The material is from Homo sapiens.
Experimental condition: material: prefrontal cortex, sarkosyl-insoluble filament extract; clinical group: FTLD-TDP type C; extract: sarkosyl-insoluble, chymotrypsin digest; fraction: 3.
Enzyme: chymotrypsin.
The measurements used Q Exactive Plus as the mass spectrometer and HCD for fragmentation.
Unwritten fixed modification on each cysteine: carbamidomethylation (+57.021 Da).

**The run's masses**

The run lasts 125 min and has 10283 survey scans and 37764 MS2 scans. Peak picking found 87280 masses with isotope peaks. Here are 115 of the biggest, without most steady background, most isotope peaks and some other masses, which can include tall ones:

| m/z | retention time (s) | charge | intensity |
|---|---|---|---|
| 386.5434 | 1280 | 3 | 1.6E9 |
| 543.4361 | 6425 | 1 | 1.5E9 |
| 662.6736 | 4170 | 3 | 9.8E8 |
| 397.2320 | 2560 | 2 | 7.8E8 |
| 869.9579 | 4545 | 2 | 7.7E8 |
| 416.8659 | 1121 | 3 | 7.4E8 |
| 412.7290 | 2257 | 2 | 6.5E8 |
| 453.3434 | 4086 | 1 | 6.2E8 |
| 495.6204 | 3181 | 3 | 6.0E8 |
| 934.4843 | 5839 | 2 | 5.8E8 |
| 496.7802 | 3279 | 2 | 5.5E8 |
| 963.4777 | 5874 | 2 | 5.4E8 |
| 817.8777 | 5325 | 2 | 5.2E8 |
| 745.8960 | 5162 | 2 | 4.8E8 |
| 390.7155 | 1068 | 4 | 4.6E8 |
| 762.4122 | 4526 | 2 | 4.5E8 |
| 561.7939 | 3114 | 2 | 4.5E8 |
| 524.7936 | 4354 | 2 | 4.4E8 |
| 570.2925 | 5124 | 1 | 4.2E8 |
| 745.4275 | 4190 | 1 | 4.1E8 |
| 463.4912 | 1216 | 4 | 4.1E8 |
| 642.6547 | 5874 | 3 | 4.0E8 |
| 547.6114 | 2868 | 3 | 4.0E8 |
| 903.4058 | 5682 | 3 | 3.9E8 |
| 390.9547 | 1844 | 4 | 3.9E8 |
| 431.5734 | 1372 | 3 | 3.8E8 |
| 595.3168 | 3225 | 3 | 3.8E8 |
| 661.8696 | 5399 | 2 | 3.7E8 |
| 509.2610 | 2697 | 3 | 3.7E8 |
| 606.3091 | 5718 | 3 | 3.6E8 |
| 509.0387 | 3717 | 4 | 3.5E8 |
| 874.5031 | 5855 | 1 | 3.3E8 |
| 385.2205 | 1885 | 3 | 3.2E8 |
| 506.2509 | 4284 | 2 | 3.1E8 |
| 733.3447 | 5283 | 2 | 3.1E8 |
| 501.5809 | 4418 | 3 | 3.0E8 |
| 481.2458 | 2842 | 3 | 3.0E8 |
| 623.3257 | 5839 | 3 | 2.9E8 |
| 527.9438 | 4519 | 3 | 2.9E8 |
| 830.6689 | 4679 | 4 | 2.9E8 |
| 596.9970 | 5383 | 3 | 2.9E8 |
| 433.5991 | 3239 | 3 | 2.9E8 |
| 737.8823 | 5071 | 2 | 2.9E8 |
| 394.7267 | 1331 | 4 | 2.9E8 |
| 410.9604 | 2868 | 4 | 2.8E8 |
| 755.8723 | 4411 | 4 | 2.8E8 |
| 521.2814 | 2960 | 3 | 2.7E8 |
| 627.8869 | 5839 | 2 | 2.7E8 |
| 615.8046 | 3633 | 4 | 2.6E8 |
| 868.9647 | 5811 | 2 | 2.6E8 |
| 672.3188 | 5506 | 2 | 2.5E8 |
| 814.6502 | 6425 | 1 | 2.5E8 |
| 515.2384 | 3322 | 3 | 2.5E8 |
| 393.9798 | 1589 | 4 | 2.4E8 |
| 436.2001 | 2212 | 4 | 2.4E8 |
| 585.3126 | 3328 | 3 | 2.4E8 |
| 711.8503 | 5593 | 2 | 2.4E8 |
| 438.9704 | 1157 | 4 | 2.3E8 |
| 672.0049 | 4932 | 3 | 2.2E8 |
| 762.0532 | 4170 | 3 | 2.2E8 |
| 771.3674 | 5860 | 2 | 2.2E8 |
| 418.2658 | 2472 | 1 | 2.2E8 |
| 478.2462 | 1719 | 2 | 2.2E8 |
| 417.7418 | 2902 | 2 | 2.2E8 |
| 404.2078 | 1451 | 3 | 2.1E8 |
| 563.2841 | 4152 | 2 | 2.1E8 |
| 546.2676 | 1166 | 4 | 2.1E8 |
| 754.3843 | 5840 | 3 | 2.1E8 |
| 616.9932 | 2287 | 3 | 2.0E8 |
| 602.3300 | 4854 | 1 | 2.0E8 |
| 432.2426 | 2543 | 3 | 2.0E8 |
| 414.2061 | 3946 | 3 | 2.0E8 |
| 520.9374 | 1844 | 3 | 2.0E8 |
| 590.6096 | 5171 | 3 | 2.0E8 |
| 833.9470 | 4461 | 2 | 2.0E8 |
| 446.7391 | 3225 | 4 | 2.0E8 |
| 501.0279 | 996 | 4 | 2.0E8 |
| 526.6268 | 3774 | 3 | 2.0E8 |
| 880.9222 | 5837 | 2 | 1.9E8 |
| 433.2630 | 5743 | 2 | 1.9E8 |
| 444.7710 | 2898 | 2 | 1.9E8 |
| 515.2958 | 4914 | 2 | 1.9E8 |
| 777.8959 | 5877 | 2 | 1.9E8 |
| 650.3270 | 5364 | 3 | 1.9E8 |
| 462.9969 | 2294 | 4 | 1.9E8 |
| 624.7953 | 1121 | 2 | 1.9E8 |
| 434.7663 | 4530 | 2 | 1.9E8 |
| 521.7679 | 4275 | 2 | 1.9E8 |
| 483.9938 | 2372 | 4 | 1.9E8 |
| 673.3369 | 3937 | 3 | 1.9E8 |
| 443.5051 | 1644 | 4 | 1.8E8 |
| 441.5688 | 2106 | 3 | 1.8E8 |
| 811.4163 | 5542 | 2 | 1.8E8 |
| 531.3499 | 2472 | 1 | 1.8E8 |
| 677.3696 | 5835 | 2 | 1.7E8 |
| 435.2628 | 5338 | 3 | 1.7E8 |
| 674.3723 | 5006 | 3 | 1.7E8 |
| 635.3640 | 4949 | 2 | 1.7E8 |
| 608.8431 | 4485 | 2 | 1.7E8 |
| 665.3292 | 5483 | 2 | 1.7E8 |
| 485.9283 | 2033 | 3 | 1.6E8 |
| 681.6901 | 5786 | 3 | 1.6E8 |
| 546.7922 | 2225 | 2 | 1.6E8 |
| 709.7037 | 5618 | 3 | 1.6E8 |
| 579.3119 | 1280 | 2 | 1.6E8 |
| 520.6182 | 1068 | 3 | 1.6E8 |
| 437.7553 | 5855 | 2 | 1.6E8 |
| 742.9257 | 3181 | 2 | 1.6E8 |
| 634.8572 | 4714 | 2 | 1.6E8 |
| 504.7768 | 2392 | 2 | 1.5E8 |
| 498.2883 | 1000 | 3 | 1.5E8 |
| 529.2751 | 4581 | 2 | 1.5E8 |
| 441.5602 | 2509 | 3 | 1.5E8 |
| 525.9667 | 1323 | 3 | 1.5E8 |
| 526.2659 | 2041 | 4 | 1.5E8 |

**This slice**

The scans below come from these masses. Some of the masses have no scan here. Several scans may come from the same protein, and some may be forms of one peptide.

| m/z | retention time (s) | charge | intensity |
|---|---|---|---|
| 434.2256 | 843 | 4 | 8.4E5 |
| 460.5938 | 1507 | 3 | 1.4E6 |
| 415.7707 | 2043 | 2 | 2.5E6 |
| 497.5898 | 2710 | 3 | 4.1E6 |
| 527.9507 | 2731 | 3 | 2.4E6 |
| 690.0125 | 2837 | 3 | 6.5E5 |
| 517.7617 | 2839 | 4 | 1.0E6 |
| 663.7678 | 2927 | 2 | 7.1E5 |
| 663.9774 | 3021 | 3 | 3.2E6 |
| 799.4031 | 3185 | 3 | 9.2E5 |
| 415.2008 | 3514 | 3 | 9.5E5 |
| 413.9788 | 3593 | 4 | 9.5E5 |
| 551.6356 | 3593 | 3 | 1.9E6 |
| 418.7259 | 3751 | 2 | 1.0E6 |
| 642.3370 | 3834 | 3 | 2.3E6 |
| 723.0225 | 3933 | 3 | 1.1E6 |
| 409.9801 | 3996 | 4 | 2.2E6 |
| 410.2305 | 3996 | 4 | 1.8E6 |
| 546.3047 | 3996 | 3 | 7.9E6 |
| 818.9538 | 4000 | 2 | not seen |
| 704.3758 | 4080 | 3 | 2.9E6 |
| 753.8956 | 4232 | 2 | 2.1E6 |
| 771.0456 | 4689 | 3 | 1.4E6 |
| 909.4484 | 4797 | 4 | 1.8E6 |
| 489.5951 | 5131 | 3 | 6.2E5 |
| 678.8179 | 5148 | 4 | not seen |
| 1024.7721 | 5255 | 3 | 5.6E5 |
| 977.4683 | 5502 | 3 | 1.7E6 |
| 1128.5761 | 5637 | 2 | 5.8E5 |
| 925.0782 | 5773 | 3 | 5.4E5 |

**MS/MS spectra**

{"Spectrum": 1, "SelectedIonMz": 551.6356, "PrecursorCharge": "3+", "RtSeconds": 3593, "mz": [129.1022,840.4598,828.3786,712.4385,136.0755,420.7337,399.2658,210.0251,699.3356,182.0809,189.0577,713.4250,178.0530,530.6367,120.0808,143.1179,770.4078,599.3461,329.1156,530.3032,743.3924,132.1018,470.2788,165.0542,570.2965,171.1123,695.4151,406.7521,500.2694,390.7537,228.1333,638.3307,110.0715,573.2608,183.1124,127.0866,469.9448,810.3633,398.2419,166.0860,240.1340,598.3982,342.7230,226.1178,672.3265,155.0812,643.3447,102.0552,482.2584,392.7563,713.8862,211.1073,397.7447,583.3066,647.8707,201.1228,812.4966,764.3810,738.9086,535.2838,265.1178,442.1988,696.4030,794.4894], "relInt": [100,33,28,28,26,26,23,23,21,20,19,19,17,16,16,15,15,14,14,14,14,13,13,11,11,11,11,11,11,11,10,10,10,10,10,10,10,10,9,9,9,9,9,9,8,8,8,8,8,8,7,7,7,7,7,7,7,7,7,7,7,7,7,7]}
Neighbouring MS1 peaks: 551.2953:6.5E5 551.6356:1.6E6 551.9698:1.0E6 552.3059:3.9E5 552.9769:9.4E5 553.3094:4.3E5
Best match: LNKKDLLEEKIM(+15.99)Y
Reliability: 99%
Source protein: Guanine nucleotide-binding protein G(q) subunit alpha (GNAQ, P50148) (or a close relative)
Ions assigned: imm E at 102.0552; imm Y at 136.0755; y1 at 182.0809; b2-NH3 at 211.1073; b2 at 228.1333; y2-CH4SO at 265.1178; y2 at 329.1156; y3 at 442.1988; int LEEK at 500.2694; p-CH4SO+++ at 530.3032; p-CH4SO+++ M+1 at 530.6367; y4 at 570.2965; b5 at 599.3461; y5 at 699.3356; b6 at 712.4385; y6-CH4SO at 764.3810; y12++ at 770.4078; y6-H2O at 810.3633; y6 at 828.3786

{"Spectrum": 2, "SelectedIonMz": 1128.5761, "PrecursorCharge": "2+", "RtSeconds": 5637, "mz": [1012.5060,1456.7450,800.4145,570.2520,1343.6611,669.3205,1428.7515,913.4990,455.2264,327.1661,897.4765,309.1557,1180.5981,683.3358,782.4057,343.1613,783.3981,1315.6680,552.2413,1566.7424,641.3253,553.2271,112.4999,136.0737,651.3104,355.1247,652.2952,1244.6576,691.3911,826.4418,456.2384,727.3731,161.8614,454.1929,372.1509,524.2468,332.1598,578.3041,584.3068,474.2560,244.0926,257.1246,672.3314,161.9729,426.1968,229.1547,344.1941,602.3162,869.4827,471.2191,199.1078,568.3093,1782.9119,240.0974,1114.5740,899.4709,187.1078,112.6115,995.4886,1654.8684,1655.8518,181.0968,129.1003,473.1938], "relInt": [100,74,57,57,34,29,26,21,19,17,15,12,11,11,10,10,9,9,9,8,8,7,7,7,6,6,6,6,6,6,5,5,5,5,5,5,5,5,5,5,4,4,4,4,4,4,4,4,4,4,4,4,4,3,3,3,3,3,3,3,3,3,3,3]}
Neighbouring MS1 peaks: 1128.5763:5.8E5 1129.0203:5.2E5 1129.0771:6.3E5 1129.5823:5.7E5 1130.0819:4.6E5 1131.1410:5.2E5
Best match: LNDLDRVADPAYLPTQQDVL
Reliability: 99%
Source protein: Guanine nucleotide-binding protein G(q) subunit alpha (GNAQ, P50148)
Ions assigned: imm Y at 136.0737; int PT-H2O at 181.0968; int PT at 199.1078; int QD at 244.0926; int QQ at 257.1246; int PTQ-H2O at 309.1557; int PTQ at 327.1661; int PAY at 332.1598; b3 at 343.1613; int QQD at 372.1509; int PTQQ at 455.2264; int QQDV at 471.2191; y4 at 474.2560; int PTQQD at 570.2520; y5-H2O at 584.3068; y5 at 602.3162; int PTQQDV at 669.3205; b12++ at 672.3314; b6 at 727.3731; y7-H2O at 782.4057; y7 at 800.4145; b7 at 826.4418; a8 at 869.4827; b8 at 897.4765; y8 at 913.4990; b9-NH3 at 995.4886; b9 at 1012.5060; b11 at 1180.5981; y11 at 1244.6576; a12 at 1315.6680; b12 at 1343.6611; a13 at 1428.7515; b13 at 1456.7450; b16 at 1782.9119

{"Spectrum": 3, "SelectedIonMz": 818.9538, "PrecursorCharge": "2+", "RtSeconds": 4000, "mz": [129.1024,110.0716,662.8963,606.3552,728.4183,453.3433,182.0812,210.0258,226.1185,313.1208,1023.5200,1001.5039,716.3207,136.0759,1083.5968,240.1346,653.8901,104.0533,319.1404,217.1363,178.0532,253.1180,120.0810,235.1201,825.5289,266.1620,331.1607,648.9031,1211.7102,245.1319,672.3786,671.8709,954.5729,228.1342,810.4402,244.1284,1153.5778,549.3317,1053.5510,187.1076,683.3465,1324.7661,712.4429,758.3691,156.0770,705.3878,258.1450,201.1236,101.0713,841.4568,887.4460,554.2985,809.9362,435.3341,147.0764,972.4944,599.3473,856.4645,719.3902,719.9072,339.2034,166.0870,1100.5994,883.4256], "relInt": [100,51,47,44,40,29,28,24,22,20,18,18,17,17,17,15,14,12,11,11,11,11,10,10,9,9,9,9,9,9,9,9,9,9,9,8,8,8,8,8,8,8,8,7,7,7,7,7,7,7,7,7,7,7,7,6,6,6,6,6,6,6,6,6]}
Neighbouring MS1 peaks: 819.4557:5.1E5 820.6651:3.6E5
Against scan 1, the neutral mass is about 15.99 Da lighter. Shared peaks include that scan's b2, b5, b6 and y1. Shifted by that mass: scan 1's y2 to 313.1208, y4 to 554.2985, y5 to 683.3465.
Best match: LNKKDLLEEKIMY
Reliability: 99%
Source protein: Guanine nucleotide-binding protein G(q) subunit alpha (GNAQ, P50148) (or a close relative)
Ions assigned: imm M at 104.0533; imm Y at 136.0759; y1 at 182.0812; b2 at 228.1342; y2 at 313.1208; b3-NH3 at 339.2034; y4 at 554.2985; b5 at 599.3473; b10++ at 606.3552; b11-H2O++ at 653.8901; b11++ at 662.8963; y5 at 683.3465; y11++ at 705.3878; b6 at 712.4429; b12-NH3++ at 719.9072; b12++ at 728.4183; p-H2O++ at 809.9362; p-NH3++ at 810.4402; b7 at 825.5289; b8 at 954.5729; b9 at 1083.5968; y9 at 1153.5778; b10 at 1211.7102; b11 at 1324.7661

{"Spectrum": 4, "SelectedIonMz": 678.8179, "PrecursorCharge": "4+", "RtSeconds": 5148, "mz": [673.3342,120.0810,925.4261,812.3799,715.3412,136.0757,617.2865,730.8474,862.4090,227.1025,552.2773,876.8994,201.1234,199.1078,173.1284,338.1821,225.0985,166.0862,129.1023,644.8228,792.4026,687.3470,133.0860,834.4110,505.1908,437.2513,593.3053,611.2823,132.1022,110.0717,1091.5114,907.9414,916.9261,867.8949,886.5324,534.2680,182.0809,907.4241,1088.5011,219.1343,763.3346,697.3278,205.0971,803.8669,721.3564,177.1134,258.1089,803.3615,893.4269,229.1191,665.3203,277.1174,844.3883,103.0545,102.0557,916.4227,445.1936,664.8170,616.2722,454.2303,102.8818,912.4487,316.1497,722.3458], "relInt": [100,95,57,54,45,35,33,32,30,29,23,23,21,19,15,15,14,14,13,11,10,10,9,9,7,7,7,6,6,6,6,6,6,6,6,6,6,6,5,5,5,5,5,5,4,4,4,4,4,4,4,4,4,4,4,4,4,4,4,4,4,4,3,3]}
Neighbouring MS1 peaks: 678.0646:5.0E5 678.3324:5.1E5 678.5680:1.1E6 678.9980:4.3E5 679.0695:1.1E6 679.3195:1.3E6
Best match: SHLVDYFPEYDGPQRDAQAAREF selected as M+1
Reliability: 99%
Source protein: Guanine nucleotide-binding protein G(q) subunit alpha (GNAQ, P50148)
Ions assigned: imm E at 102.0557; imm H at 110.0717; imm F at 120.0810; imm Y at 136.0757; y1 at 166.0862; int PE-CO at 199.1078; b2 at 225.0985; int PE at 227.1025; y2-H2O at 277.1174; b3 at 338.1821; b4 at 437.2513; int PEYD at 505.1908; b5-H2O at 534.2680; b5 at 552.2773; y5 at 593.3053; y16+++ at 617.2865; y11++ at 644.8228; y12-NH3++ at 664.8170; y12-NH3++ M+1 at 665.3203; y12++ at 673.3342; a6 at 687.3470; b6-H2O at 697.3278; b6 at 715.3412; y6 at 721.3564; y13++ at 730.8474; y7 at 792.4026; y14-NH3++ at 803.8669; y14++ at 812.3799; a7 at 834.4110; b7 at 862.4090; y15-H2O++ at 867.8949; y15++ at 876.8994; y8 at 907.4241; y16-H2O++ at 916.4227; y16-H2O++ M+1 at 916.9261; y16++ at 925.4261; b9 at 1088.5011

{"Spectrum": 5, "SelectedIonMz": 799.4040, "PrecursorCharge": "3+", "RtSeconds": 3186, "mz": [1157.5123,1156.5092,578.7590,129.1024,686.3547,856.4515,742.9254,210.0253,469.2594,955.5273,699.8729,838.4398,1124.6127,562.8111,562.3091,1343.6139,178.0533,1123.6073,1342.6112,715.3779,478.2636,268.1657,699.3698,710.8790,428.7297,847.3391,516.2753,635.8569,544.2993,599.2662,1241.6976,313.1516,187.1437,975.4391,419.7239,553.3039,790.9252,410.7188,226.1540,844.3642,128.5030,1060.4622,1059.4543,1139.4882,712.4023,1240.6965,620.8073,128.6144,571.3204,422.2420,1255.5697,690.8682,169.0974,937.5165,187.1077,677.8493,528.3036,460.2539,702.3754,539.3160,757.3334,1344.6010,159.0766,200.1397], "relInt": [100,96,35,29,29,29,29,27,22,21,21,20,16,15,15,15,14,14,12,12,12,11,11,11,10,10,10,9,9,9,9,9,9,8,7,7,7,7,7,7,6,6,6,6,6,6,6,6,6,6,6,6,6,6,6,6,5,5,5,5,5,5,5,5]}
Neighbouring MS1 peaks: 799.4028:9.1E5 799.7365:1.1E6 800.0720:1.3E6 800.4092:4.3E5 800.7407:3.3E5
Best match: GTTGKAPVGSVVSVPSQSSASSDKY
Reliability: 99%
Source protein: Arf-GAP domain and FG repeat-containing protein 1 (AGFG1, P52594)
Ions assigned: b2 at 159.0766; int AP at 169.0974; int SV at 187.1077; int KA at 200.1397; int APV at 268.1657; int PSQ at 313.1516; b10-H2O++ at 419.7239; b10++ at 428.7297; b11-H2O++ at 469.2594; b11++ at 478.2636; b6 at 516.2753; int PVGSVV at 539.3160; b13-H2O++ at 562.3091; b13-NH3++ at 562.8111; b13++ at 571.3204; y11++ at 578.7590; y5 at 599.2662; b8 at 712.4023; y7 at 757.3334; b10-H2O at 838.4398; y8 at 844.3642; b10 at 856.4515; b11-H2O at 937.5165; b11 at 955.5273; y10 at 1059.4543; y10 M+1 at 1060.4622; b13-H2O at 1123.6073; b13-NH3 at 1124.6127; y11-NH3 at 1139.4882; y11 at 1156.5092; y11 M+1 at 1157.5123; b14 at 1240.6965; b14 M+1 at 1241.6976; y12 at 1255.5697; y13 at 1342.6112; y13 M+1 at 1343.6139

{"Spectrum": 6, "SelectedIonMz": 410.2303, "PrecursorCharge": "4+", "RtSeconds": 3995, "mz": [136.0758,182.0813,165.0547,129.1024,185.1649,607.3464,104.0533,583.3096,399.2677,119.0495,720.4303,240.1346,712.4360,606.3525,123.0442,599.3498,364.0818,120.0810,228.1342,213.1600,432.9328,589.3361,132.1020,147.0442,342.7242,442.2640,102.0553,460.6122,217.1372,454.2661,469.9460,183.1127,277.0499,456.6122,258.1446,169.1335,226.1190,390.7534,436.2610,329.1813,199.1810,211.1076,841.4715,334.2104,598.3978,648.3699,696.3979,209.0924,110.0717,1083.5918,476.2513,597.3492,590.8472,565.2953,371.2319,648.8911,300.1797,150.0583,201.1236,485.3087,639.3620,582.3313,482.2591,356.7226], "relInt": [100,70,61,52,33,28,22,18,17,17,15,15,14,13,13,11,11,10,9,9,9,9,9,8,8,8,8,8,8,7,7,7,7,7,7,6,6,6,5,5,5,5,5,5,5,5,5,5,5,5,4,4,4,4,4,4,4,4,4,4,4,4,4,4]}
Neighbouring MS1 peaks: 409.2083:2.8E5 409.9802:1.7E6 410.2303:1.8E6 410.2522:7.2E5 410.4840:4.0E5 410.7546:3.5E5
Best match: LNKKDLLEEKIMY selected as M+1
Reliability: 99%
Source protein: Guanine nucleotide-binding protein G(q) subunit alpha (GNAQ, P50148) (or a close relative)
Ions assigned: imm E at 102.0553; imm M at 104.0533; imm Y at 136.0758; y1 at 182.0813; b2-NH3 at 211.1076; b2 at 228.1342; b5++ at 300.1797; b6++ at 356.7226; int EKI at 371.2319; b11+++ at 442.2640; int KKDL at 485.3087; b5-NH3 at 582.3313; b10-H2O++ at 597.3492; b5 at 599.3498; b10++ at 606.3525; b6 at 712.4360; b9 at 1083.5918

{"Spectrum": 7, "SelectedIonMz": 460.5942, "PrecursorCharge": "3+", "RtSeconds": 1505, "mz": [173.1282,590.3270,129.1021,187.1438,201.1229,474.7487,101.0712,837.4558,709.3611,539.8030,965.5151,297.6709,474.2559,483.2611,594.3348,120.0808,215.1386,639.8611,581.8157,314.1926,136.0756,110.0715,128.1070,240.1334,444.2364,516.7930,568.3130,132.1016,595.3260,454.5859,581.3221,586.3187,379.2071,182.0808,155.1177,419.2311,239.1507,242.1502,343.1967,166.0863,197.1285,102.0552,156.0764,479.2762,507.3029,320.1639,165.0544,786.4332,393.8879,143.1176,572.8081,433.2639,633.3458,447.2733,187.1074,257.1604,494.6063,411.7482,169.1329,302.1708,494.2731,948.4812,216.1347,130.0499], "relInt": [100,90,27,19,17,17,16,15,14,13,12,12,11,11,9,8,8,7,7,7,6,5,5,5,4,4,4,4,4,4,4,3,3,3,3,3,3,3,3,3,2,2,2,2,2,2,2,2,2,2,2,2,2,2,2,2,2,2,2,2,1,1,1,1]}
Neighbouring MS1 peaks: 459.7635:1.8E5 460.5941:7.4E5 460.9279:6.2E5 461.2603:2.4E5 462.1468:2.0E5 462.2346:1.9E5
Best match: TVTLQKDSKRGF
Reliability: 99%
Source protein: Tight junction protein 2 (TJP2, Q9UDY2)
Ions assigned: imm Q at 101.0712; imm F at 120.0808; y1 at 166.0863; a2 at 173.1282; int TL-CO at 187.1438; int TL-H2O at 197.1285; b2 at 201.1229; int TL at 215.1386; int SK at 216.1347; int LQ at 242.1502; int QK at 257.1604; y5++ at 297.6709; b3 at 302.1708; int TLQ at 343.1967; y3 at 379.2071; y10+++ at 393.8879; y7++ at 419.2311; p-H2O+++ at 454.5859; y8-H2O++ at 474.2559; y8-NH3++ at 474.7487; y8++ at 483.2611; y4 at 507.3029; y9++ at 539.8030; y10-H2O++ at 581.3221; y10-NH3++ at 581.8157; y10++ at 590.3270; y5 at 594.3348; y11++ at 639.8611; y6 at 709.3611; b7 at 786.4332; y7 at 837.4558; y8-NH3 at 948.4812; y8 at 965.5151

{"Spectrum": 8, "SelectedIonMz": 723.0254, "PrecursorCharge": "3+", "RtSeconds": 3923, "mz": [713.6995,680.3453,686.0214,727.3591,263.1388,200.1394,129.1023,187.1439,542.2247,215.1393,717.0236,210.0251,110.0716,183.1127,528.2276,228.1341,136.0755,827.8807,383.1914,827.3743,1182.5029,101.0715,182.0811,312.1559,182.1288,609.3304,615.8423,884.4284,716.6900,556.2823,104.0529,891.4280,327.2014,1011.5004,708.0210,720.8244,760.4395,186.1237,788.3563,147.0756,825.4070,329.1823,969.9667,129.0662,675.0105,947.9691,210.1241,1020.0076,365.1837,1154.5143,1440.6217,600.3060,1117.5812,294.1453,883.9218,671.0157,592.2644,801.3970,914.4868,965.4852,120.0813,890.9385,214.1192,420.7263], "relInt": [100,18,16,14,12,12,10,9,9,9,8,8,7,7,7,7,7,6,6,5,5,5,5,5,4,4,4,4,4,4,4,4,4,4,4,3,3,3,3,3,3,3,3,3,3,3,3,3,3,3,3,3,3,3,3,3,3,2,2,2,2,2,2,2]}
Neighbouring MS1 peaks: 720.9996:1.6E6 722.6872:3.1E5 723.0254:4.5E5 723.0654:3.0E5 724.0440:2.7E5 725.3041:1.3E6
Best match: QVTAINVGNINNDKKDEMY selected as M+1
Reliability: 90%
Source protein: Glutamate receptor 2 (GRIA2, P42262)
Ions assigned: a1 at 101.0715; imm M at 104.0529; imm Y at 136.0755; y1 at 182.0811; a2 at 200.1394; b2-H2O at 210.1241; b2 at 228.1341; b3-NH3 at 312.1559; int INV at 327.2014; b3 at 329.1823; b4-NH3 at 383.1914; b6-H2O at 609.3304; p-H2O+++ at 716.6900; p-H2O+++ M+1 at 717.0236; y12++ at 720.8244; y14++ at 827.3743; y14++ M+1 at 827.8807; y15++ at 883.9218; y15++ M+1 at 884.4284; y17++ at 969.9667

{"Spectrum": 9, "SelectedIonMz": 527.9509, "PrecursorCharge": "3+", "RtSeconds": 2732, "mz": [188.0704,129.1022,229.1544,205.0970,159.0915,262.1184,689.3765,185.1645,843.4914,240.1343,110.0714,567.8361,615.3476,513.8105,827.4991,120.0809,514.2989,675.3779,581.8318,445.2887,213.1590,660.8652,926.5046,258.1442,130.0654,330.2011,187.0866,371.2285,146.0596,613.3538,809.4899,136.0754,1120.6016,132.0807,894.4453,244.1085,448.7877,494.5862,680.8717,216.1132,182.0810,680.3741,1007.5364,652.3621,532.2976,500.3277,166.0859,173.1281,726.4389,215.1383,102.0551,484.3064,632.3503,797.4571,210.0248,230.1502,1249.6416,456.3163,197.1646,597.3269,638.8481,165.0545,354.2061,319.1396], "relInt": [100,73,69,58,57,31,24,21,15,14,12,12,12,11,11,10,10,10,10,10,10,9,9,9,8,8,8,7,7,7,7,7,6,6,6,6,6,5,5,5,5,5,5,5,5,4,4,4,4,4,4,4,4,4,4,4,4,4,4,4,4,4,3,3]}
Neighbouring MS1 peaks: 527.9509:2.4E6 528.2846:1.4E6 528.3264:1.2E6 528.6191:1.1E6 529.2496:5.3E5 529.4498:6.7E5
Best match: KELIEKHAGGVTGGW
Reliability: 99%
Source protein: NADH dehydrogenase [ubiquinone] flavoprotein 1, mitochondrial (NDUFV1, P49821)
Ions assigned: imm E at 102.0551; imm H at 110.0714; imm W at 159.0915; y1-H2O at 187.0866; y1 at 205.0970; a2 at 230.1502; b2-H2O at 240.1343; y2-H2O at 244.1085; b2 at 258.1442; y2 at 262.1184; y3 at 319.1396; b3 at 371.2285; b10++ at 532.2976; b11++ at 581.8318; b5 at 613.3538; b12++ at 632.3503; b13++ at 660.8652; b14-H2O++ at 680.3741; b14-H2O++ M+1 at 680.8717; b14++ at 689.3765

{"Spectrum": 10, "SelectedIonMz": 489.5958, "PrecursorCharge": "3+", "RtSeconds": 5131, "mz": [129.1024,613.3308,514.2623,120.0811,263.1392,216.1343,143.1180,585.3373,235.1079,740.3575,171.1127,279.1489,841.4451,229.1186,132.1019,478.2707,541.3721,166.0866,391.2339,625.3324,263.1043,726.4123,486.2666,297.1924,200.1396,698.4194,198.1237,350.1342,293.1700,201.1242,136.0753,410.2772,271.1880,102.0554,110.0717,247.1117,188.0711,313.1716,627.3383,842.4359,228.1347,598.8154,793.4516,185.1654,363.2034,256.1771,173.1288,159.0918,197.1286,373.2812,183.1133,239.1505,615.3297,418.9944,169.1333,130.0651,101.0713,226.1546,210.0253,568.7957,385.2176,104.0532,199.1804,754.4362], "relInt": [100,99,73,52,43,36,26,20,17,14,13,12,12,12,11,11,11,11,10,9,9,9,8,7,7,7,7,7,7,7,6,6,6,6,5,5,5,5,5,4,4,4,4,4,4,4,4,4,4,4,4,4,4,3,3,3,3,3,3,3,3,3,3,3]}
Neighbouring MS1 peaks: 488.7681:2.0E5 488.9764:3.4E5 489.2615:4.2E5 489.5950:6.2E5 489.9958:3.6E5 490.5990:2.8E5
Best match: VREEVIDFSKPF selected as M+1
Reliability: 99%
Source protein: Glutamate receptor 2 (GRIA2, P42262) (or a close relative)
Ions assigned: imm E at 102.0554; b2-NH3++ at 120.0811; y1 at 166.0866; int SK-H2O at 198.1237; int EV-CO at 201.1242; int SK at 216.1343; int KP at 226.1546; int EV at 229.1186; int FS at 235.1079; b2-NH3 at 239.1505; b2 at 256.1771; int DF at 263.1043; y2 at 263.1392; y5++ at 313.1716; int DFS at 350.1342; int FSK at 363.2034; b3 at 385.2176; y3 at 391.2339; y4 at 478.2707; a4 at 486.2666; b4 at 514.2623; a5 at 585.3373; b5 at 613.3308; y5 at 625.3324; a6 at 698.4194; b6 at 726.4123; y6 at 740.3575; b7 at 841.4451

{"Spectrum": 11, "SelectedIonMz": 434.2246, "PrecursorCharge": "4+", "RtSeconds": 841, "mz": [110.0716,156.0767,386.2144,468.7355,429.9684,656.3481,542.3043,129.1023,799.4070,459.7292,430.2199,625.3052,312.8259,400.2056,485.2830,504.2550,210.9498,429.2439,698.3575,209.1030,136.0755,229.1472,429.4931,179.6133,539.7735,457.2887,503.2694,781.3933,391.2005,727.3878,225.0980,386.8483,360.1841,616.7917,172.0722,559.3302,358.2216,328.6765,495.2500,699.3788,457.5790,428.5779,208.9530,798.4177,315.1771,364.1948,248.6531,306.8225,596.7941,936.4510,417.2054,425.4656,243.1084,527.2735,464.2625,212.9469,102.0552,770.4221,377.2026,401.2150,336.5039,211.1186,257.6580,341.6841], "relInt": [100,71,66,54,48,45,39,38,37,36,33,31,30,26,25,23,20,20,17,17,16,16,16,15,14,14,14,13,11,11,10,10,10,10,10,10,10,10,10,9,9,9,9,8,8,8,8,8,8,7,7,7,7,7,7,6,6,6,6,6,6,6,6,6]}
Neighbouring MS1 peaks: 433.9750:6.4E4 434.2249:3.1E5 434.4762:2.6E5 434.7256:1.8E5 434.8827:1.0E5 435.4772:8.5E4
Best match: ARSAVGNAAHTSDRALH
Reliability: 99%
Source protein: Breast cancer anti-estrogen resistance protein 1 (BCAR1, P56945)
Ions assigned: imm H at 110.0716; y1 at 156.0767; int GN at 172.0722; int AH at 209.1030; b2-NH3 at 211.1186; int GNA at 243.1084; y4++ at 248.6531; y8+++ at 312.8259; b3 at 315.1771; b7++ at 328.6765; y9+++ at 336.5039; a4 at 358.2216; y10+++ at 360.1841; b8++ at 364.1948; b4 at 386.2144; b9-NH3++ at 391.2005; y7++ at 400.2056; y12+++ at 417.2054; p-NH3++++ at 429.9684; p-NH3++++ M+1 at 430.2199; a5 at 457.2887; b10-NH3++ at 459.7292; y8++ at 468.7355; b5 at 485.2830; y9-H2O++ at 495.2500; y9++ at 504.2550; y10++ at 539.7735; b6 at 542.3043; y11++ at 596.7941; y12-NH3++ at 616.7917; y12++ at 625.3052; b7 at 656.3481; y6 at 698.3575; b8 at 727.3878; a9 at 770.4221; b9-NH3 at 781.3933; b9 at 798.4177; y7 at 799.4070

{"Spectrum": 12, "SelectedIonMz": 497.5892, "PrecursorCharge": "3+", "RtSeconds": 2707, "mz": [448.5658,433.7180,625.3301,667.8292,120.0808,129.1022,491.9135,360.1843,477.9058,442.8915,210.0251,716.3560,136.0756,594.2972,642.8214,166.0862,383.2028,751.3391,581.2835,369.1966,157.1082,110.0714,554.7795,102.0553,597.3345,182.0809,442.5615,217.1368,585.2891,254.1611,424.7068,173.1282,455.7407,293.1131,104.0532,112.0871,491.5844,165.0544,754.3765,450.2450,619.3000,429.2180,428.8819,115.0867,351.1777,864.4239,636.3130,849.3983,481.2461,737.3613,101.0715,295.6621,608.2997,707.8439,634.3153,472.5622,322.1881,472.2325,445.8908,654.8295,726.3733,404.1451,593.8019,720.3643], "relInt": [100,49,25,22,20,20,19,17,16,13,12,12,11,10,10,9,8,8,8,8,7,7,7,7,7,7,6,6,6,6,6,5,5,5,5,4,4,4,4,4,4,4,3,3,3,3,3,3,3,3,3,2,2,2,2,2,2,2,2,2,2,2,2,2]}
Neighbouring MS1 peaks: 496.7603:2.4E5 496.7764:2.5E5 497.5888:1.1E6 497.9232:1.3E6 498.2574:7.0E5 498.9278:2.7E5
Best match: RPELEERMQRF
Reliability: 99%
Source protein: NADH dehydrogenase [ubiquinone] flavoprotein 1, mitochondrial (NDUFV1, P49821)
Ions assigned: imm Q at 101.0715; imm E at 102.0553; imm M at 104.0532; imm R-NH3 at 112.0871; imm F at 120.0808; y1 at 166.0862; b2 at 254.1611; y2 at 322.1881; y5++ at 369.1966; b3 at 383.2028; y6++ at 433.7180; y3 at 450.2450; b7++ at 455.7407; p-H2O+++ at 491.5844; p-NH3+++ at 491.9135; y8++ at 554.7795; y4 at 581.2835; b9++ at 585.2891; a5 at 597.3345; b5-NH3 at 608.2997; y9++ at 619.3000; b5 at 625.3301; b10-NH3++ at 654.8295; y10++ at 667.8292; y5-NH3 at 720.3643; a6 at 726.3733; b6 at 754.3765; y6-NH3 at 849.3983

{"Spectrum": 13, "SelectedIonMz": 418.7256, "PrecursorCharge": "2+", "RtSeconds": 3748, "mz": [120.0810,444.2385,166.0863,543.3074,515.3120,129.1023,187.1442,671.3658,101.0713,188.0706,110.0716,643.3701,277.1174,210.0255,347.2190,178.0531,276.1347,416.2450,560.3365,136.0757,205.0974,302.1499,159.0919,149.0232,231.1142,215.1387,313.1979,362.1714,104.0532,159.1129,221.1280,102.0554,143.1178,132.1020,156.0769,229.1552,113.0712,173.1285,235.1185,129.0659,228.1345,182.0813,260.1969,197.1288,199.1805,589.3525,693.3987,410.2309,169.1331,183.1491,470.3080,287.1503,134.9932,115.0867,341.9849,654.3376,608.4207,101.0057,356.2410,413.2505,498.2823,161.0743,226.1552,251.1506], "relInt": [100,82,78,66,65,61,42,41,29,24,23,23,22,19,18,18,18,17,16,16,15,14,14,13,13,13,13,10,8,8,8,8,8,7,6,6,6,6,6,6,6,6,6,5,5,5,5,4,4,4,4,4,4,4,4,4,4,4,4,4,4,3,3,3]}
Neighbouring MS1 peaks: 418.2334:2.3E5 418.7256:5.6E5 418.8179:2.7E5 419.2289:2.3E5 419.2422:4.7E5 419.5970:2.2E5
Best match: RVGMVQF
Reliability: 80%
Alternatives: something else [20%]
Source protein: Glutamate receptor 2 (GRIA2, P42262), if the peptide is right
Ions assigned: imm Q at 101.0713; imm M at 104.0532; imm F at 120.0810; y1 at 166.0863; y2-H2O at 276.1347; y2-NH3 at 277.1174; b3 at 313.1979; a4 at 416.2450; b4 at 444.2385; a5 at 515.3120; b5 at 543.3074; a6 at 643.3701; b6-NH3 at 654.3376; b6 at 671.3658

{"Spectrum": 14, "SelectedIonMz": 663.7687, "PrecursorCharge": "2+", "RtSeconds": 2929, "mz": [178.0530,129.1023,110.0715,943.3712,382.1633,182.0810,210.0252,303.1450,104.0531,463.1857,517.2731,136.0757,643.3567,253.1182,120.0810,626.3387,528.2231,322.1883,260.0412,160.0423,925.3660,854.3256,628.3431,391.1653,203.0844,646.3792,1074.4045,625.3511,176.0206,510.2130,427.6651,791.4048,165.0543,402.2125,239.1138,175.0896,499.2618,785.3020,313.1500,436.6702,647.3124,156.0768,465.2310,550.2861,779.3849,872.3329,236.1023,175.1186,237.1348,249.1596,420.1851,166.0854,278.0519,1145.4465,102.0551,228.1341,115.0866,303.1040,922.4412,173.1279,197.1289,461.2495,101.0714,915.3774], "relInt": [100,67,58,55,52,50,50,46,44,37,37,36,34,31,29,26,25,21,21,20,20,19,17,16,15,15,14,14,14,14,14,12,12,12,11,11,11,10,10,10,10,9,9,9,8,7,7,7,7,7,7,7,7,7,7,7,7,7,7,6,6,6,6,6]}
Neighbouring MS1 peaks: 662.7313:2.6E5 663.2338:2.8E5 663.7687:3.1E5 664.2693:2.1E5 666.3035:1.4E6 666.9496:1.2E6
Best match: HTMASPCSAMAY
Reliability: 99%
Source protein: WD repeat and FYVE domain-containing protein 1 (WDFY1, Q8IWB7)
Ions assigned: imm M at 104.0531; imm H at 110.0715; imm Y at 136.0757; y1 at 182.0810; b2 at 239.1138; y2 at 253.1182; int TMAS at 391.1653; b8-H2O++ at 427.6651; b8++ at 436.6702; b9-H2O++ at 463.1857; b5-H2O at 510.2130; b5 at 528.2231; b7 at 785.3020; b8-H2O at 854.3256; b8 at 872.3329; a9 at 915.3774; b9-H2O at 925.3660; b9 at 943.3712; b10 at 1074.4045; b11 at 1145.4465

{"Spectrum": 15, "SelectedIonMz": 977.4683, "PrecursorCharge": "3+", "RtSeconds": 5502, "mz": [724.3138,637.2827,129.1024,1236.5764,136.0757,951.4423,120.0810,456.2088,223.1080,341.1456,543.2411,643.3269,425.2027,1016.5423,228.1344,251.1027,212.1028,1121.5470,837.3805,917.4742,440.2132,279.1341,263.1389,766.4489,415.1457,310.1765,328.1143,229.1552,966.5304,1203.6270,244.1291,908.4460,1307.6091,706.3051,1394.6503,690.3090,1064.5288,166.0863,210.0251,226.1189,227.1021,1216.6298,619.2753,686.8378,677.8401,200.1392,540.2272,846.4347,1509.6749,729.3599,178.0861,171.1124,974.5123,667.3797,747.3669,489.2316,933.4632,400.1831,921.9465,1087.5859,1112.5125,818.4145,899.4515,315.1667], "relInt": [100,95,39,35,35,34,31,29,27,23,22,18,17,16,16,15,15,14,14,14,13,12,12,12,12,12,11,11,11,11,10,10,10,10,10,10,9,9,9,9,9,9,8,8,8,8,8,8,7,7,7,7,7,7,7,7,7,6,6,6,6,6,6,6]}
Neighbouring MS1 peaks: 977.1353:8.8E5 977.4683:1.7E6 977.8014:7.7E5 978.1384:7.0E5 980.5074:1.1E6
Best match: YSPNEVKVVAEGFDSAN(+0.98)GINISPDDKY selected as M+1
Reliability: 90%
Source protein: Serum paraoxonase/arylesterase 2 (PON2, Q15165)
Ions assigned: imm F at 120.0810; imm Y at 136.0757; int VA at 171.1124; int IN-CO at 200.1392; int PN at 212.1028; a2 at 223.1080; int IN at 228.1344; int DK at 244.1291; b2 at 251.1027; y2 at 310.1765; int NIS at 315.1667; int PDD at 328.1143; int PNE at 341.1456; int N(+0.98)GIN at 400.1831; int SPDD at 415.1457; y3 at 425.2027; int PNEV at 440.2132; int PDDK at 456.2088; y4 at 540.2272; y5-H2O at 619.2753; y5 at 637.2827; int PNEVKV at 667.3797; b6 at 690.3090; y6-H2O at 706.3051; y6 at 724.3138; b7 at 818.4145; b8 at 917.4742; y8 at 951.4423; b9 at 1016.5423; y9 at 1064.5288; b10 at 1087.5859; y10 at 1121.5470; b11 at 1216.6298; y11 at 1236.5764; y12 at 1307.6091; y13 at 1394.6503; y14 at 1509.6749

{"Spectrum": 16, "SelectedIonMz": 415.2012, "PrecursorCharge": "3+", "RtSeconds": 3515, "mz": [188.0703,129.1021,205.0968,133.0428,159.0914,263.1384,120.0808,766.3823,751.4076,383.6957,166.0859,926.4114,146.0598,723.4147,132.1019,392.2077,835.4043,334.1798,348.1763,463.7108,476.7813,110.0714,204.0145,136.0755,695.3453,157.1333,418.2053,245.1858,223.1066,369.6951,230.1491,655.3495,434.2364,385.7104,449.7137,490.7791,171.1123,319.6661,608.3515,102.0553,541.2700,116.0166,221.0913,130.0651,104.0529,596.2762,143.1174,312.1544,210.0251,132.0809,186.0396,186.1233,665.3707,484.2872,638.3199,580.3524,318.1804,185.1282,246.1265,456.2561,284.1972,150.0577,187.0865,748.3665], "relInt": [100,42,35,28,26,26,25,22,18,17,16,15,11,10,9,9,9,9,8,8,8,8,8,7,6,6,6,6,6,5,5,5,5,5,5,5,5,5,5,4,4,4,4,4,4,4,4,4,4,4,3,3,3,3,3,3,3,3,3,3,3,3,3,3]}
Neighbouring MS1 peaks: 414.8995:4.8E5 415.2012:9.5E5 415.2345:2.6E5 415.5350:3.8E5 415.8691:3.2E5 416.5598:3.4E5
Best match: KGHEGSVACLW
Reliability: 99%
Source protein: WD repeat and FYVE domain-containing protein 1 (WDFY1, Q8IWB7)
Ions assigned: imm E at 102.0553; imm H at 110.0714; imm C(cam) at 133.0428; imm W at 159.0914; b2 at 186.1233; y1-H2O at 187.0865; y1 at 205.0968; y2 at 318.1804; b7++ at 348.1763; b8++ at 383.6957; b9++ at 463.7108; b6 at 596.2762; b7 at 695.3453; b8-H2O at 748.3665; b8 at 766.3823; b9 at 926.4114

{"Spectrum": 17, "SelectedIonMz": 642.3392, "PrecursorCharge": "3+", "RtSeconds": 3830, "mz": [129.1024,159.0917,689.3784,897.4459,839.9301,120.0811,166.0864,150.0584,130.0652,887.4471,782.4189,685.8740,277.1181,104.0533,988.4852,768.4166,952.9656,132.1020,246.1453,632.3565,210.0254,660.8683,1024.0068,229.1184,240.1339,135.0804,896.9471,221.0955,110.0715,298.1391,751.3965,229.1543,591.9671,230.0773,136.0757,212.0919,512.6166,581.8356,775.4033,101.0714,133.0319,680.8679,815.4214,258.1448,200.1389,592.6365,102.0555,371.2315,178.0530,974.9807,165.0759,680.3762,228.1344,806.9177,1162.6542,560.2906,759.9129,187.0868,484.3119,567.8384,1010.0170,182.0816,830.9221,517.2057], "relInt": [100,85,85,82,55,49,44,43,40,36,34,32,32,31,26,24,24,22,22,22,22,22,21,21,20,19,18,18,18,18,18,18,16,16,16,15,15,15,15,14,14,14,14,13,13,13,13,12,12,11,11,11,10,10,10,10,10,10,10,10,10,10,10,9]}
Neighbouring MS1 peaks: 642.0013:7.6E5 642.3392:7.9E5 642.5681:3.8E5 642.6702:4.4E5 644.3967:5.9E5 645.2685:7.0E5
Best match: KELIEKHAGGVTGGWDNL selected as M+1
Reliability: 99%
Source protein: NADH dehydrogenase [ubiquinone] flavoprotein 1, mitochondrial (NDUFV1, P49821)
Ions assigned: imm E at 102.0555; imm H at 110.0715; y1 at 132.1020; imm W at 159.0917; y2-H2O at 228.1344; y2-NH3 at 229.1184; b2-H2O at 240.1339; y2 at 246.1453; b2 at 258.1448; b3 at 371.2315; b4 at 484.3119; b11++ at 581.8356; b12++ at 632.3565; b13++ at 660.8683; b14-H2O++ at 680.3762; b14-NH3++ at 680.8679; b14++ at 689.3784; b15++ at 782.4189; b16-H2O++ at 830.9221; b16++ at 839.9301; b17++ at 896.9471; b17++ M+1 at 897.4459; b11 at 1162.6542

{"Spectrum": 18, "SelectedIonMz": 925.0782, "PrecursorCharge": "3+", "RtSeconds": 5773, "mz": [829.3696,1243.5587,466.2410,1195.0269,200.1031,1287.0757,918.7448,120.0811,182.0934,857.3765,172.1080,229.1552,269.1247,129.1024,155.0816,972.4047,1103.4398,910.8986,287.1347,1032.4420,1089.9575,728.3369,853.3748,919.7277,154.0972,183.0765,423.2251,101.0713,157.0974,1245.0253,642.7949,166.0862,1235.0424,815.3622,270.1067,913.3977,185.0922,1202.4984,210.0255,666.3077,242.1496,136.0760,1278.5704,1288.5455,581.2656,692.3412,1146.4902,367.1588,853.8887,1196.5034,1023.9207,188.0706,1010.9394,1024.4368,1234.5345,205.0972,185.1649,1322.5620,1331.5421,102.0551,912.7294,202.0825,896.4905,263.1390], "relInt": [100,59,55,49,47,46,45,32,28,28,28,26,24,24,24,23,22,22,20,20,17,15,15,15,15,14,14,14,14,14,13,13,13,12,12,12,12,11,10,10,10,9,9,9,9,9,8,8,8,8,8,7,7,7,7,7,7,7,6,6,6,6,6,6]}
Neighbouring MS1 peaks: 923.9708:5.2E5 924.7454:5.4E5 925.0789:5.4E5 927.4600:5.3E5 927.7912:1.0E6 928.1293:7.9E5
Best match: QASPPLDQDDRAFEVMDEFDGRSF selected as M+1
Reliability: 99%
Source protein: Tight junction protein 2 (TJP2, Q9UDY2)
Ions assigned: a1 at 101.0713; imm E at 102.0551; imm F at 120.0811; int SP-CO at 157.0974; y1 at 166.0862; a2 at 172.1080; b2-H2O at 182.0934; b2-NH3 at 183.0765; int SP at 185.0922; b2 at 200.1031; b3-H2O at 269.1247; b3-NH3 at 270.1067; b3 at 287.1347; b4-NH3 at 367.1588; int PPLD at 423.2251; y4 at 466.2410; y5 at 581.2656; int PPLDQD at 666.3077; y6 at 728.3369; y21+++ at 829.3696; y14++ at 853.3748; y7 at 857.3765; y15++ at 910.8986; p-H2O+++ at 918.7448; y8 at 972.4047; y17-NH3++ at 1023.9207; y17++ at 1032.4420; y18++ at 1089.9575; y9 at 1103.4398; y19++ at 1146.4902; y20++ at 1195.0269; y10 at 1202.4984; y21-H2O++ at 1234.5345; y21-NH3++ at 1235.0424; y21++ at 1243.5587; y22-NH3++ at 1278.5704; y22++ at 1287.0757; y23++ at 1322.5620; y11 at 1331.5421

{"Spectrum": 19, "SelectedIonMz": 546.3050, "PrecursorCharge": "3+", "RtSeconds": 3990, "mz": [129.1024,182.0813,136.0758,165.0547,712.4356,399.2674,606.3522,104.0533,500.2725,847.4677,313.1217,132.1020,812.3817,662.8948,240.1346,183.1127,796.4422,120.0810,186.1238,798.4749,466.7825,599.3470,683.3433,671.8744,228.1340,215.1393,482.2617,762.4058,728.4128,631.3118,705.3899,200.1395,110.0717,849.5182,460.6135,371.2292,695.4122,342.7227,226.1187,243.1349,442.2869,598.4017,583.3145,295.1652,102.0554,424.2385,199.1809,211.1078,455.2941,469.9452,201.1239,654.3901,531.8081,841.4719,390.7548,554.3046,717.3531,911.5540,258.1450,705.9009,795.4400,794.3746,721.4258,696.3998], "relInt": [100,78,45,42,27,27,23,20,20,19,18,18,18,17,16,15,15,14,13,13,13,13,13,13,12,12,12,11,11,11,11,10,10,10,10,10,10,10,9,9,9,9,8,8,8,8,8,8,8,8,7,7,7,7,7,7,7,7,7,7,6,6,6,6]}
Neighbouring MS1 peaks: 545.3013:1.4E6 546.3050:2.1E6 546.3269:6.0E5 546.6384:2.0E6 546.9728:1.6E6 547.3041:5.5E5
The same neutral mass as scan 3, in a different charge state and at about the same time. The peaks in common include that scan's b10++, b11++, b12++, y1, y2, y4, y5 and y11++.
Best match: LNKKDLLEEKIMY
Reliability: 99%
Source protein: Guanine nucleotide-binding protein G(q) subunit alpha (GNAQ, P50148) (or a close relative)
Ions assigned: imm E at 102.0554; imm M at 104.0533; imm Y at 136.0758; y1 at 182.0813; a2 at 200.1395; b2-NH3 at 211.1078; b2 at 228.1340; y2 at 313.1217; int EKI at 371.2292; int LEEK at 500.2725; y4 at 554.3046; b5 at 599.3470; b10++ at 606.3522; b11++ at 662.8948; y5 at 683.3433; b6-NH3 at 695.4122; y11++ at 705.3899; b6 at 712.4356; b12++ at 728.4128; y12++ at 762.4058; y6-H2O at 794.3746; y6 at 812.3817

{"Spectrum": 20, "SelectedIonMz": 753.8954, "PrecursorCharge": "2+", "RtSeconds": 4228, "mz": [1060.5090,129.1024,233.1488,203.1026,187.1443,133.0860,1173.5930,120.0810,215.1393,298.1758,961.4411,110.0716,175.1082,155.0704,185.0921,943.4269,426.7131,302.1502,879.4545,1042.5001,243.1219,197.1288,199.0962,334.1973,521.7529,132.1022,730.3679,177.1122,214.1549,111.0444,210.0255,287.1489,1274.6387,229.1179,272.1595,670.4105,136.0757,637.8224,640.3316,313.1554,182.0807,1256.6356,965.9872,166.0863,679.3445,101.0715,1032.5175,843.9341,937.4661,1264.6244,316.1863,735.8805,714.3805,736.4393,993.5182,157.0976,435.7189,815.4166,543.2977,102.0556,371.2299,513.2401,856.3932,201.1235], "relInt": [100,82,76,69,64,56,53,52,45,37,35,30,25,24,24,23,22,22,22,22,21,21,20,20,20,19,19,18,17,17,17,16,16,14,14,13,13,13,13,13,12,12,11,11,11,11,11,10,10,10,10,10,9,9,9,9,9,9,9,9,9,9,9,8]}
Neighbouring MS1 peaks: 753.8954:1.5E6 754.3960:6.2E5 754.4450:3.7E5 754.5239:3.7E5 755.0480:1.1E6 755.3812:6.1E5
Best match: KLEQNTCSVITTL
Reliability: 99%
Source protein: WD repeat and FYVE domain-containing protein 1 (WDFY1, Q8IWB7)
Ions assigned: imm Q at 101.0715; imm E at 102.0556; y1 at 132.1022; y2-H2O at 215.1393; y2 at 233.1488; y3-H2O at 316.1863; y3 at 334.1973; b3 at 371.2299; b9-H2O++ at 521.7529; b11++ at 637.8224; b12-H2O++ at 679.3445; b6 at 714.3805; b7-H2O at 856.3932; b8-H2O at 943.4269; b8 at 961.4411; a9 at 1032.5175; b9-H2O at 1042.5001; b9 at 1060.5090; b10 at 1173.5930; b11-H2O at 1256.6356; b11 at 1274.6387

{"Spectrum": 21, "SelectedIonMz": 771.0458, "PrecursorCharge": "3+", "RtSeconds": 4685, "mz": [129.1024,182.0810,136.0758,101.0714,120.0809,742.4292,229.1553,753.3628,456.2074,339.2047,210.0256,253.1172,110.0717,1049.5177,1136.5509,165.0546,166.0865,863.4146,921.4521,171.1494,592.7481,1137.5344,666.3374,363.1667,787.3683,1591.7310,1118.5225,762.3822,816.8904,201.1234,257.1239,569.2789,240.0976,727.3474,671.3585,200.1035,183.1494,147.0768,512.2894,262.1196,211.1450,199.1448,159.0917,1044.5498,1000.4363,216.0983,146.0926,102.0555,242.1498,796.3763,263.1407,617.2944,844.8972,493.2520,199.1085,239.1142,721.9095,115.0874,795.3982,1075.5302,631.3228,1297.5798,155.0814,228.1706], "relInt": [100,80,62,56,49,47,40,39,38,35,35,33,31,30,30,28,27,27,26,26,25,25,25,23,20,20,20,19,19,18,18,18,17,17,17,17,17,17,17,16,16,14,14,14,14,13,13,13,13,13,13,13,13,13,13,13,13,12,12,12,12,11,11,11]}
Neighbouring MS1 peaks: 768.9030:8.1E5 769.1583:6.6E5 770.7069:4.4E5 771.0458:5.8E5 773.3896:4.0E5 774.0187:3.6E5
Best match: ANGIHPYPAQSPTAADPLQQAY selected as M+1
Reliability: 90%
Source protein: CUGBP Elav-like family member 4 (CELF4, Q9BZC1)
Ions assigned: imm Q at 101.0714; imm H at 110.0717; imm Y at 136.0758; y1 at 182.0810; y2 at 253.1172; y3-H2O at 363.1667; int PTAAD at 456.2074; b5 at 493.2520; b12++ at 617.2944; b7 at 753.3628; b16-H2O++ at 787.3683; b16++ at 796.3763; b17++ at 844.8972; b9 at 921.4521; b10 at 1049.5177; b11-H2O at 1118.5225; b11 at 1136.5509; b16 at 1591.7310

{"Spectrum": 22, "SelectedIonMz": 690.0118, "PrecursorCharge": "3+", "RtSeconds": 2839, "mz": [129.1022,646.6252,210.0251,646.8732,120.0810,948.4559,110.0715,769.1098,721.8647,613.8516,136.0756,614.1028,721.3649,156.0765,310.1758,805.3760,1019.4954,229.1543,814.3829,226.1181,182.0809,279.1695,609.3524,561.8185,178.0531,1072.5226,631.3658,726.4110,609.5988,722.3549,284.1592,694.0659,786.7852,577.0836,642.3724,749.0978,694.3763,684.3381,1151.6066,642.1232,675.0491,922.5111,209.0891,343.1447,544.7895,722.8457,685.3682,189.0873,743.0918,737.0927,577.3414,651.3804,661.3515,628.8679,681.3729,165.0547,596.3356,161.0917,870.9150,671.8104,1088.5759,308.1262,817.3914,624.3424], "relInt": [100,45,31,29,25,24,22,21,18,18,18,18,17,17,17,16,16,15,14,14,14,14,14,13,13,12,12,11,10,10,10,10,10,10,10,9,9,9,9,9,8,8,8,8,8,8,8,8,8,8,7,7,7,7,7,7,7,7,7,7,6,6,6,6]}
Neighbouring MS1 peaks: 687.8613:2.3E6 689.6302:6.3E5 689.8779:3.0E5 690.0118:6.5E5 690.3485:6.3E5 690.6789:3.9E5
Best match: STLEEKEYPGAHTTTIKY
Reliability: 90%
Source protein: Glutamate receptor 2 (GRIA2, P42262)
Ions assigned: imm H at 110.0715; imm Y at 136.0756; a2 at 161.0917; y1 at 182.0809; b2 at 189.0873; b3-H2O at 284.1592; y2 at 310.1758; y10++ at 544.7895; b12++ at 671.8104; p-NH3+++ at 684.3381; y6 at 726.4110; b15-H2O++ at 814.3829; b7 at 817.3914; b16-H2O++ at 870.9150; y10 at 1088.5759

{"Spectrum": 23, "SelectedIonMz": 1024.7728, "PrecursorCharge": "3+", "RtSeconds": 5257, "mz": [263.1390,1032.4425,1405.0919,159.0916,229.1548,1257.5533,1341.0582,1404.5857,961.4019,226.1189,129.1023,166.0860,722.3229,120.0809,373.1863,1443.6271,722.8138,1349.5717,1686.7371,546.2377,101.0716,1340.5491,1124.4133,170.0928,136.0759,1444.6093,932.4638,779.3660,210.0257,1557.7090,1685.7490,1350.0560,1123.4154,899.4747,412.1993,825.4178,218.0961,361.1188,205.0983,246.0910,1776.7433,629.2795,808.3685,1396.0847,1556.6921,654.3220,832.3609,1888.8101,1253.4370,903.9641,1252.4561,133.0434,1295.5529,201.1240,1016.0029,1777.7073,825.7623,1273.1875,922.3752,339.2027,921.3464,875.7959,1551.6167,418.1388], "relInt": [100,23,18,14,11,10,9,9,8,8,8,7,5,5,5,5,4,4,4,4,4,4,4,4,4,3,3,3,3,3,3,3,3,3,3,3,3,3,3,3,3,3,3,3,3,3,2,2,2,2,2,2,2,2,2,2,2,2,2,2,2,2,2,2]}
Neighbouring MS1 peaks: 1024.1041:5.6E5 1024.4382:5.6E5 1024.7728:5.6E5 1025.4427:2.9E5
Best match: NMDVSREEAPQWLESDSCQKCEQPF selected as M+2
Reliability: 99%
Source protein: WD repeat and FYVE domain-containing protein 1 (WDFY1, Q8IWB7)
Ions assigned: imm Q at 101.0716; imm F at 120.0809; imm C(cam) at 133.0434; imm W at 159.0916; y1 at 166.0860; a2 at 218.0961; int PQ at 226.1189; b2 at 246.0910; y2 at 263.1390; b3 at 361.1188; y3-H2O at 373.1863; int PQW at 412.1993; int CEQ at 418.1388; int QKCE at 546.2377; b11++ at 629.2795; int PQWLE at 654.3220; b12++ at 722.3229; y6 at 808.3685; b7 at 832.3609; b8 at 961.4019; b9 at 1032.4425; b11 at 1257.5533; b22++ at 1340.5491; b22++ M+1 at 1341.0582; b23-NH3++ at 1396.0847; b23++ at 1404.5857; b23++ M+1 at 1405.0919; b12 at 1443.6271; b24-NH3++ at 1444.6093; b14 at 1685.7490

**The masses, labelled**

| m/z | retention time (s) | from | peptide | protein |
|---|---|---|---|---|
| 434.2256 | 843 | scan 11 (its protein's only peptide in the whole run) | ARSAVGNAAHTSDRALH | BCAR1 (rests on one peptide) |
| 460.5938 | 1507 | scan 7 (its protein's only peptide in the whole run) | TVTLQKDSKRGF | TJP2 (rests on one peptide) |
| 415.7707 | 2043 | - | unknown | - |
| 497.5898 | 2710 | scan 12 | RPELEERMQRF | NDUFV1 |
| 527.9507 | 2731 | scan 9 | KELIEKHAGGVTGGW | NDUFV1 |
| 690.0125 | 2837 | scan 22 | STLEEKEYPGAHTTTIKY | GRIA2 |
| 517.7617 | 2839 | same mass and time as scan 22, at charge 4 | STLEEKEYPGAHTTTIKY | GRIA2 |
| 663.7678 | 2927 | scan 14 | HTMASPCSAMAY | WDFY1 |
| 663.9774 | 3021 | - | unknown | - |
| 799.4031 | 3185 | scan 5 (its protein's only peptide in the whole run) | GTTGKAPVGSVVSVPSQSSASSDKY | AGFG1 (rests on one peptide) |
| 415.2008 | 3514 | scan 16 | KGHEGSVACLW | WDFY1 |
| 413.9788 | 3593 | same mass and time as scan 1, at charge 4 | LNKKDLLEEKIM(+15.99)Y | GNAQ (or a close relative) |
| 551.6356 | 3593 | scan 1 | LNKKDLLEEKIM(+15.99)Y | GNAQ (or a close relative) |
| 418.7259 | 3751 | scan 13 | RVGMVQF (uncertain) | GRIA2, if the peptide is right |
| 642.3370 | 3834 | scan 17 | KELIEKHAGGVTGGWDNL selected as M+1 | NDUFV1 |
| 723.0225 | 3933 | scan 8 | QVTAINVGNINNDKKDEMY selected as M+1 | GRIA2 |
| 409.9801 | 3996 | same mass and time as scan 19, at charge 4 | LNKKDLLEEKIMY | GNAQ (or a close relative) |
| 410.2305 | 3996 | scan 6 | LNKKDLLEEKIMY selected as M+1 | GNAQ (or a close relative) |
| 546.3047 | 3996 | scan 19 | LNKKDLLEEKIMY | GNAQ (or a close relative) |
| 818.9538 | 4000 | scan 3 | LNKKDLLEEKIMY | GNAQ (or a close relative) |
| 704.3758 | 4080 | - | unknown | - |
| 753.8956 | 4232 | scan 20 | KLEQNTCSVITTL | WDFY1 |
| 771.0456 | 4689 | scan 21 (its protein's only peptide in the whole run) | ANGIHPYPAQSPTAADPLQQAY selected as M+1 | CELF4 (rests on one peptide) |
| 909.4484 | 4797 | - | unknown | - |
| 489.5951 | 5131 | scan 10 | VREEVIDFSKPF selected as M+1 | GRIA2 (or a close relative) |
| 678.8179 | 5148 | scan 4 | SHLVDYFPEYDGPQRDAQAAREF selected as M+1 | GNAQ |
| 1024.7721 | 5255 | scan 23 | NMDVSREEAPQWLESDSCQKCEQPF selected as M+2 | WDFY1 |
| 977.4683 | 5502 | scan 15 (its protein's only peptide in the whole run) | YSPNEVKVVAEGFDSAN(+0.98)GINISPDDKY selected as M+1 | PON2 (rests on one peptide) |
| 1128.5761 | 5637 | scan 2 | LNDLDRVADPAYLPTQQDVL | GNAQ |
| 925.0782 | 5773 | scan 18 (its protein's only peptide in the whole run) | QASPPLDQDDRAFEVMDEFDGRSF selected as M+1 | TJP2 (rests on one peptide) |

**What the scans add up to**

- Scans 1, 2, 3, 4, 6 and 19: 3 peptides of Guanine nucleotide-binding protein G(q) subunit alpha (GNAQ, P50148). These scans cover residues 161-180 and 273-308 of its 359 residues. 1 of the peptides could also come from a close relative.
- Scans 7 and 18: 2 peptides of Tight junction protein 2 (TJP2, Q9UDY2). These scans cover residues 33-44 and 128-151 of its 1190 residues.
- Scans 8, 10 and 22: 3 peptides of Glutamate receptor 2 (GRIA2, P42262). These scans cover residues 174-192, 278-295 and 505-516 of its 883 residues. 1 of the peptides could also come from a close relative. Scan 13 may belong here too.
- Scans 9, 12 and 17: 3 peptides of NADH dehydrogenase [ubiquinone] flavoprotein 1, mitochondrial (NDUFV1, P49821). These scans cover residues 297-314 and 443-453 of its 464 residues.
- Scans 14, 16, 20 and 23: 4 peptides of WD repeat and FYVE domain-containing protein 1 (WDFY1, Q8IWB7). These scans cover residues 65-76, 183-206 and 270-294 of its 410 residues.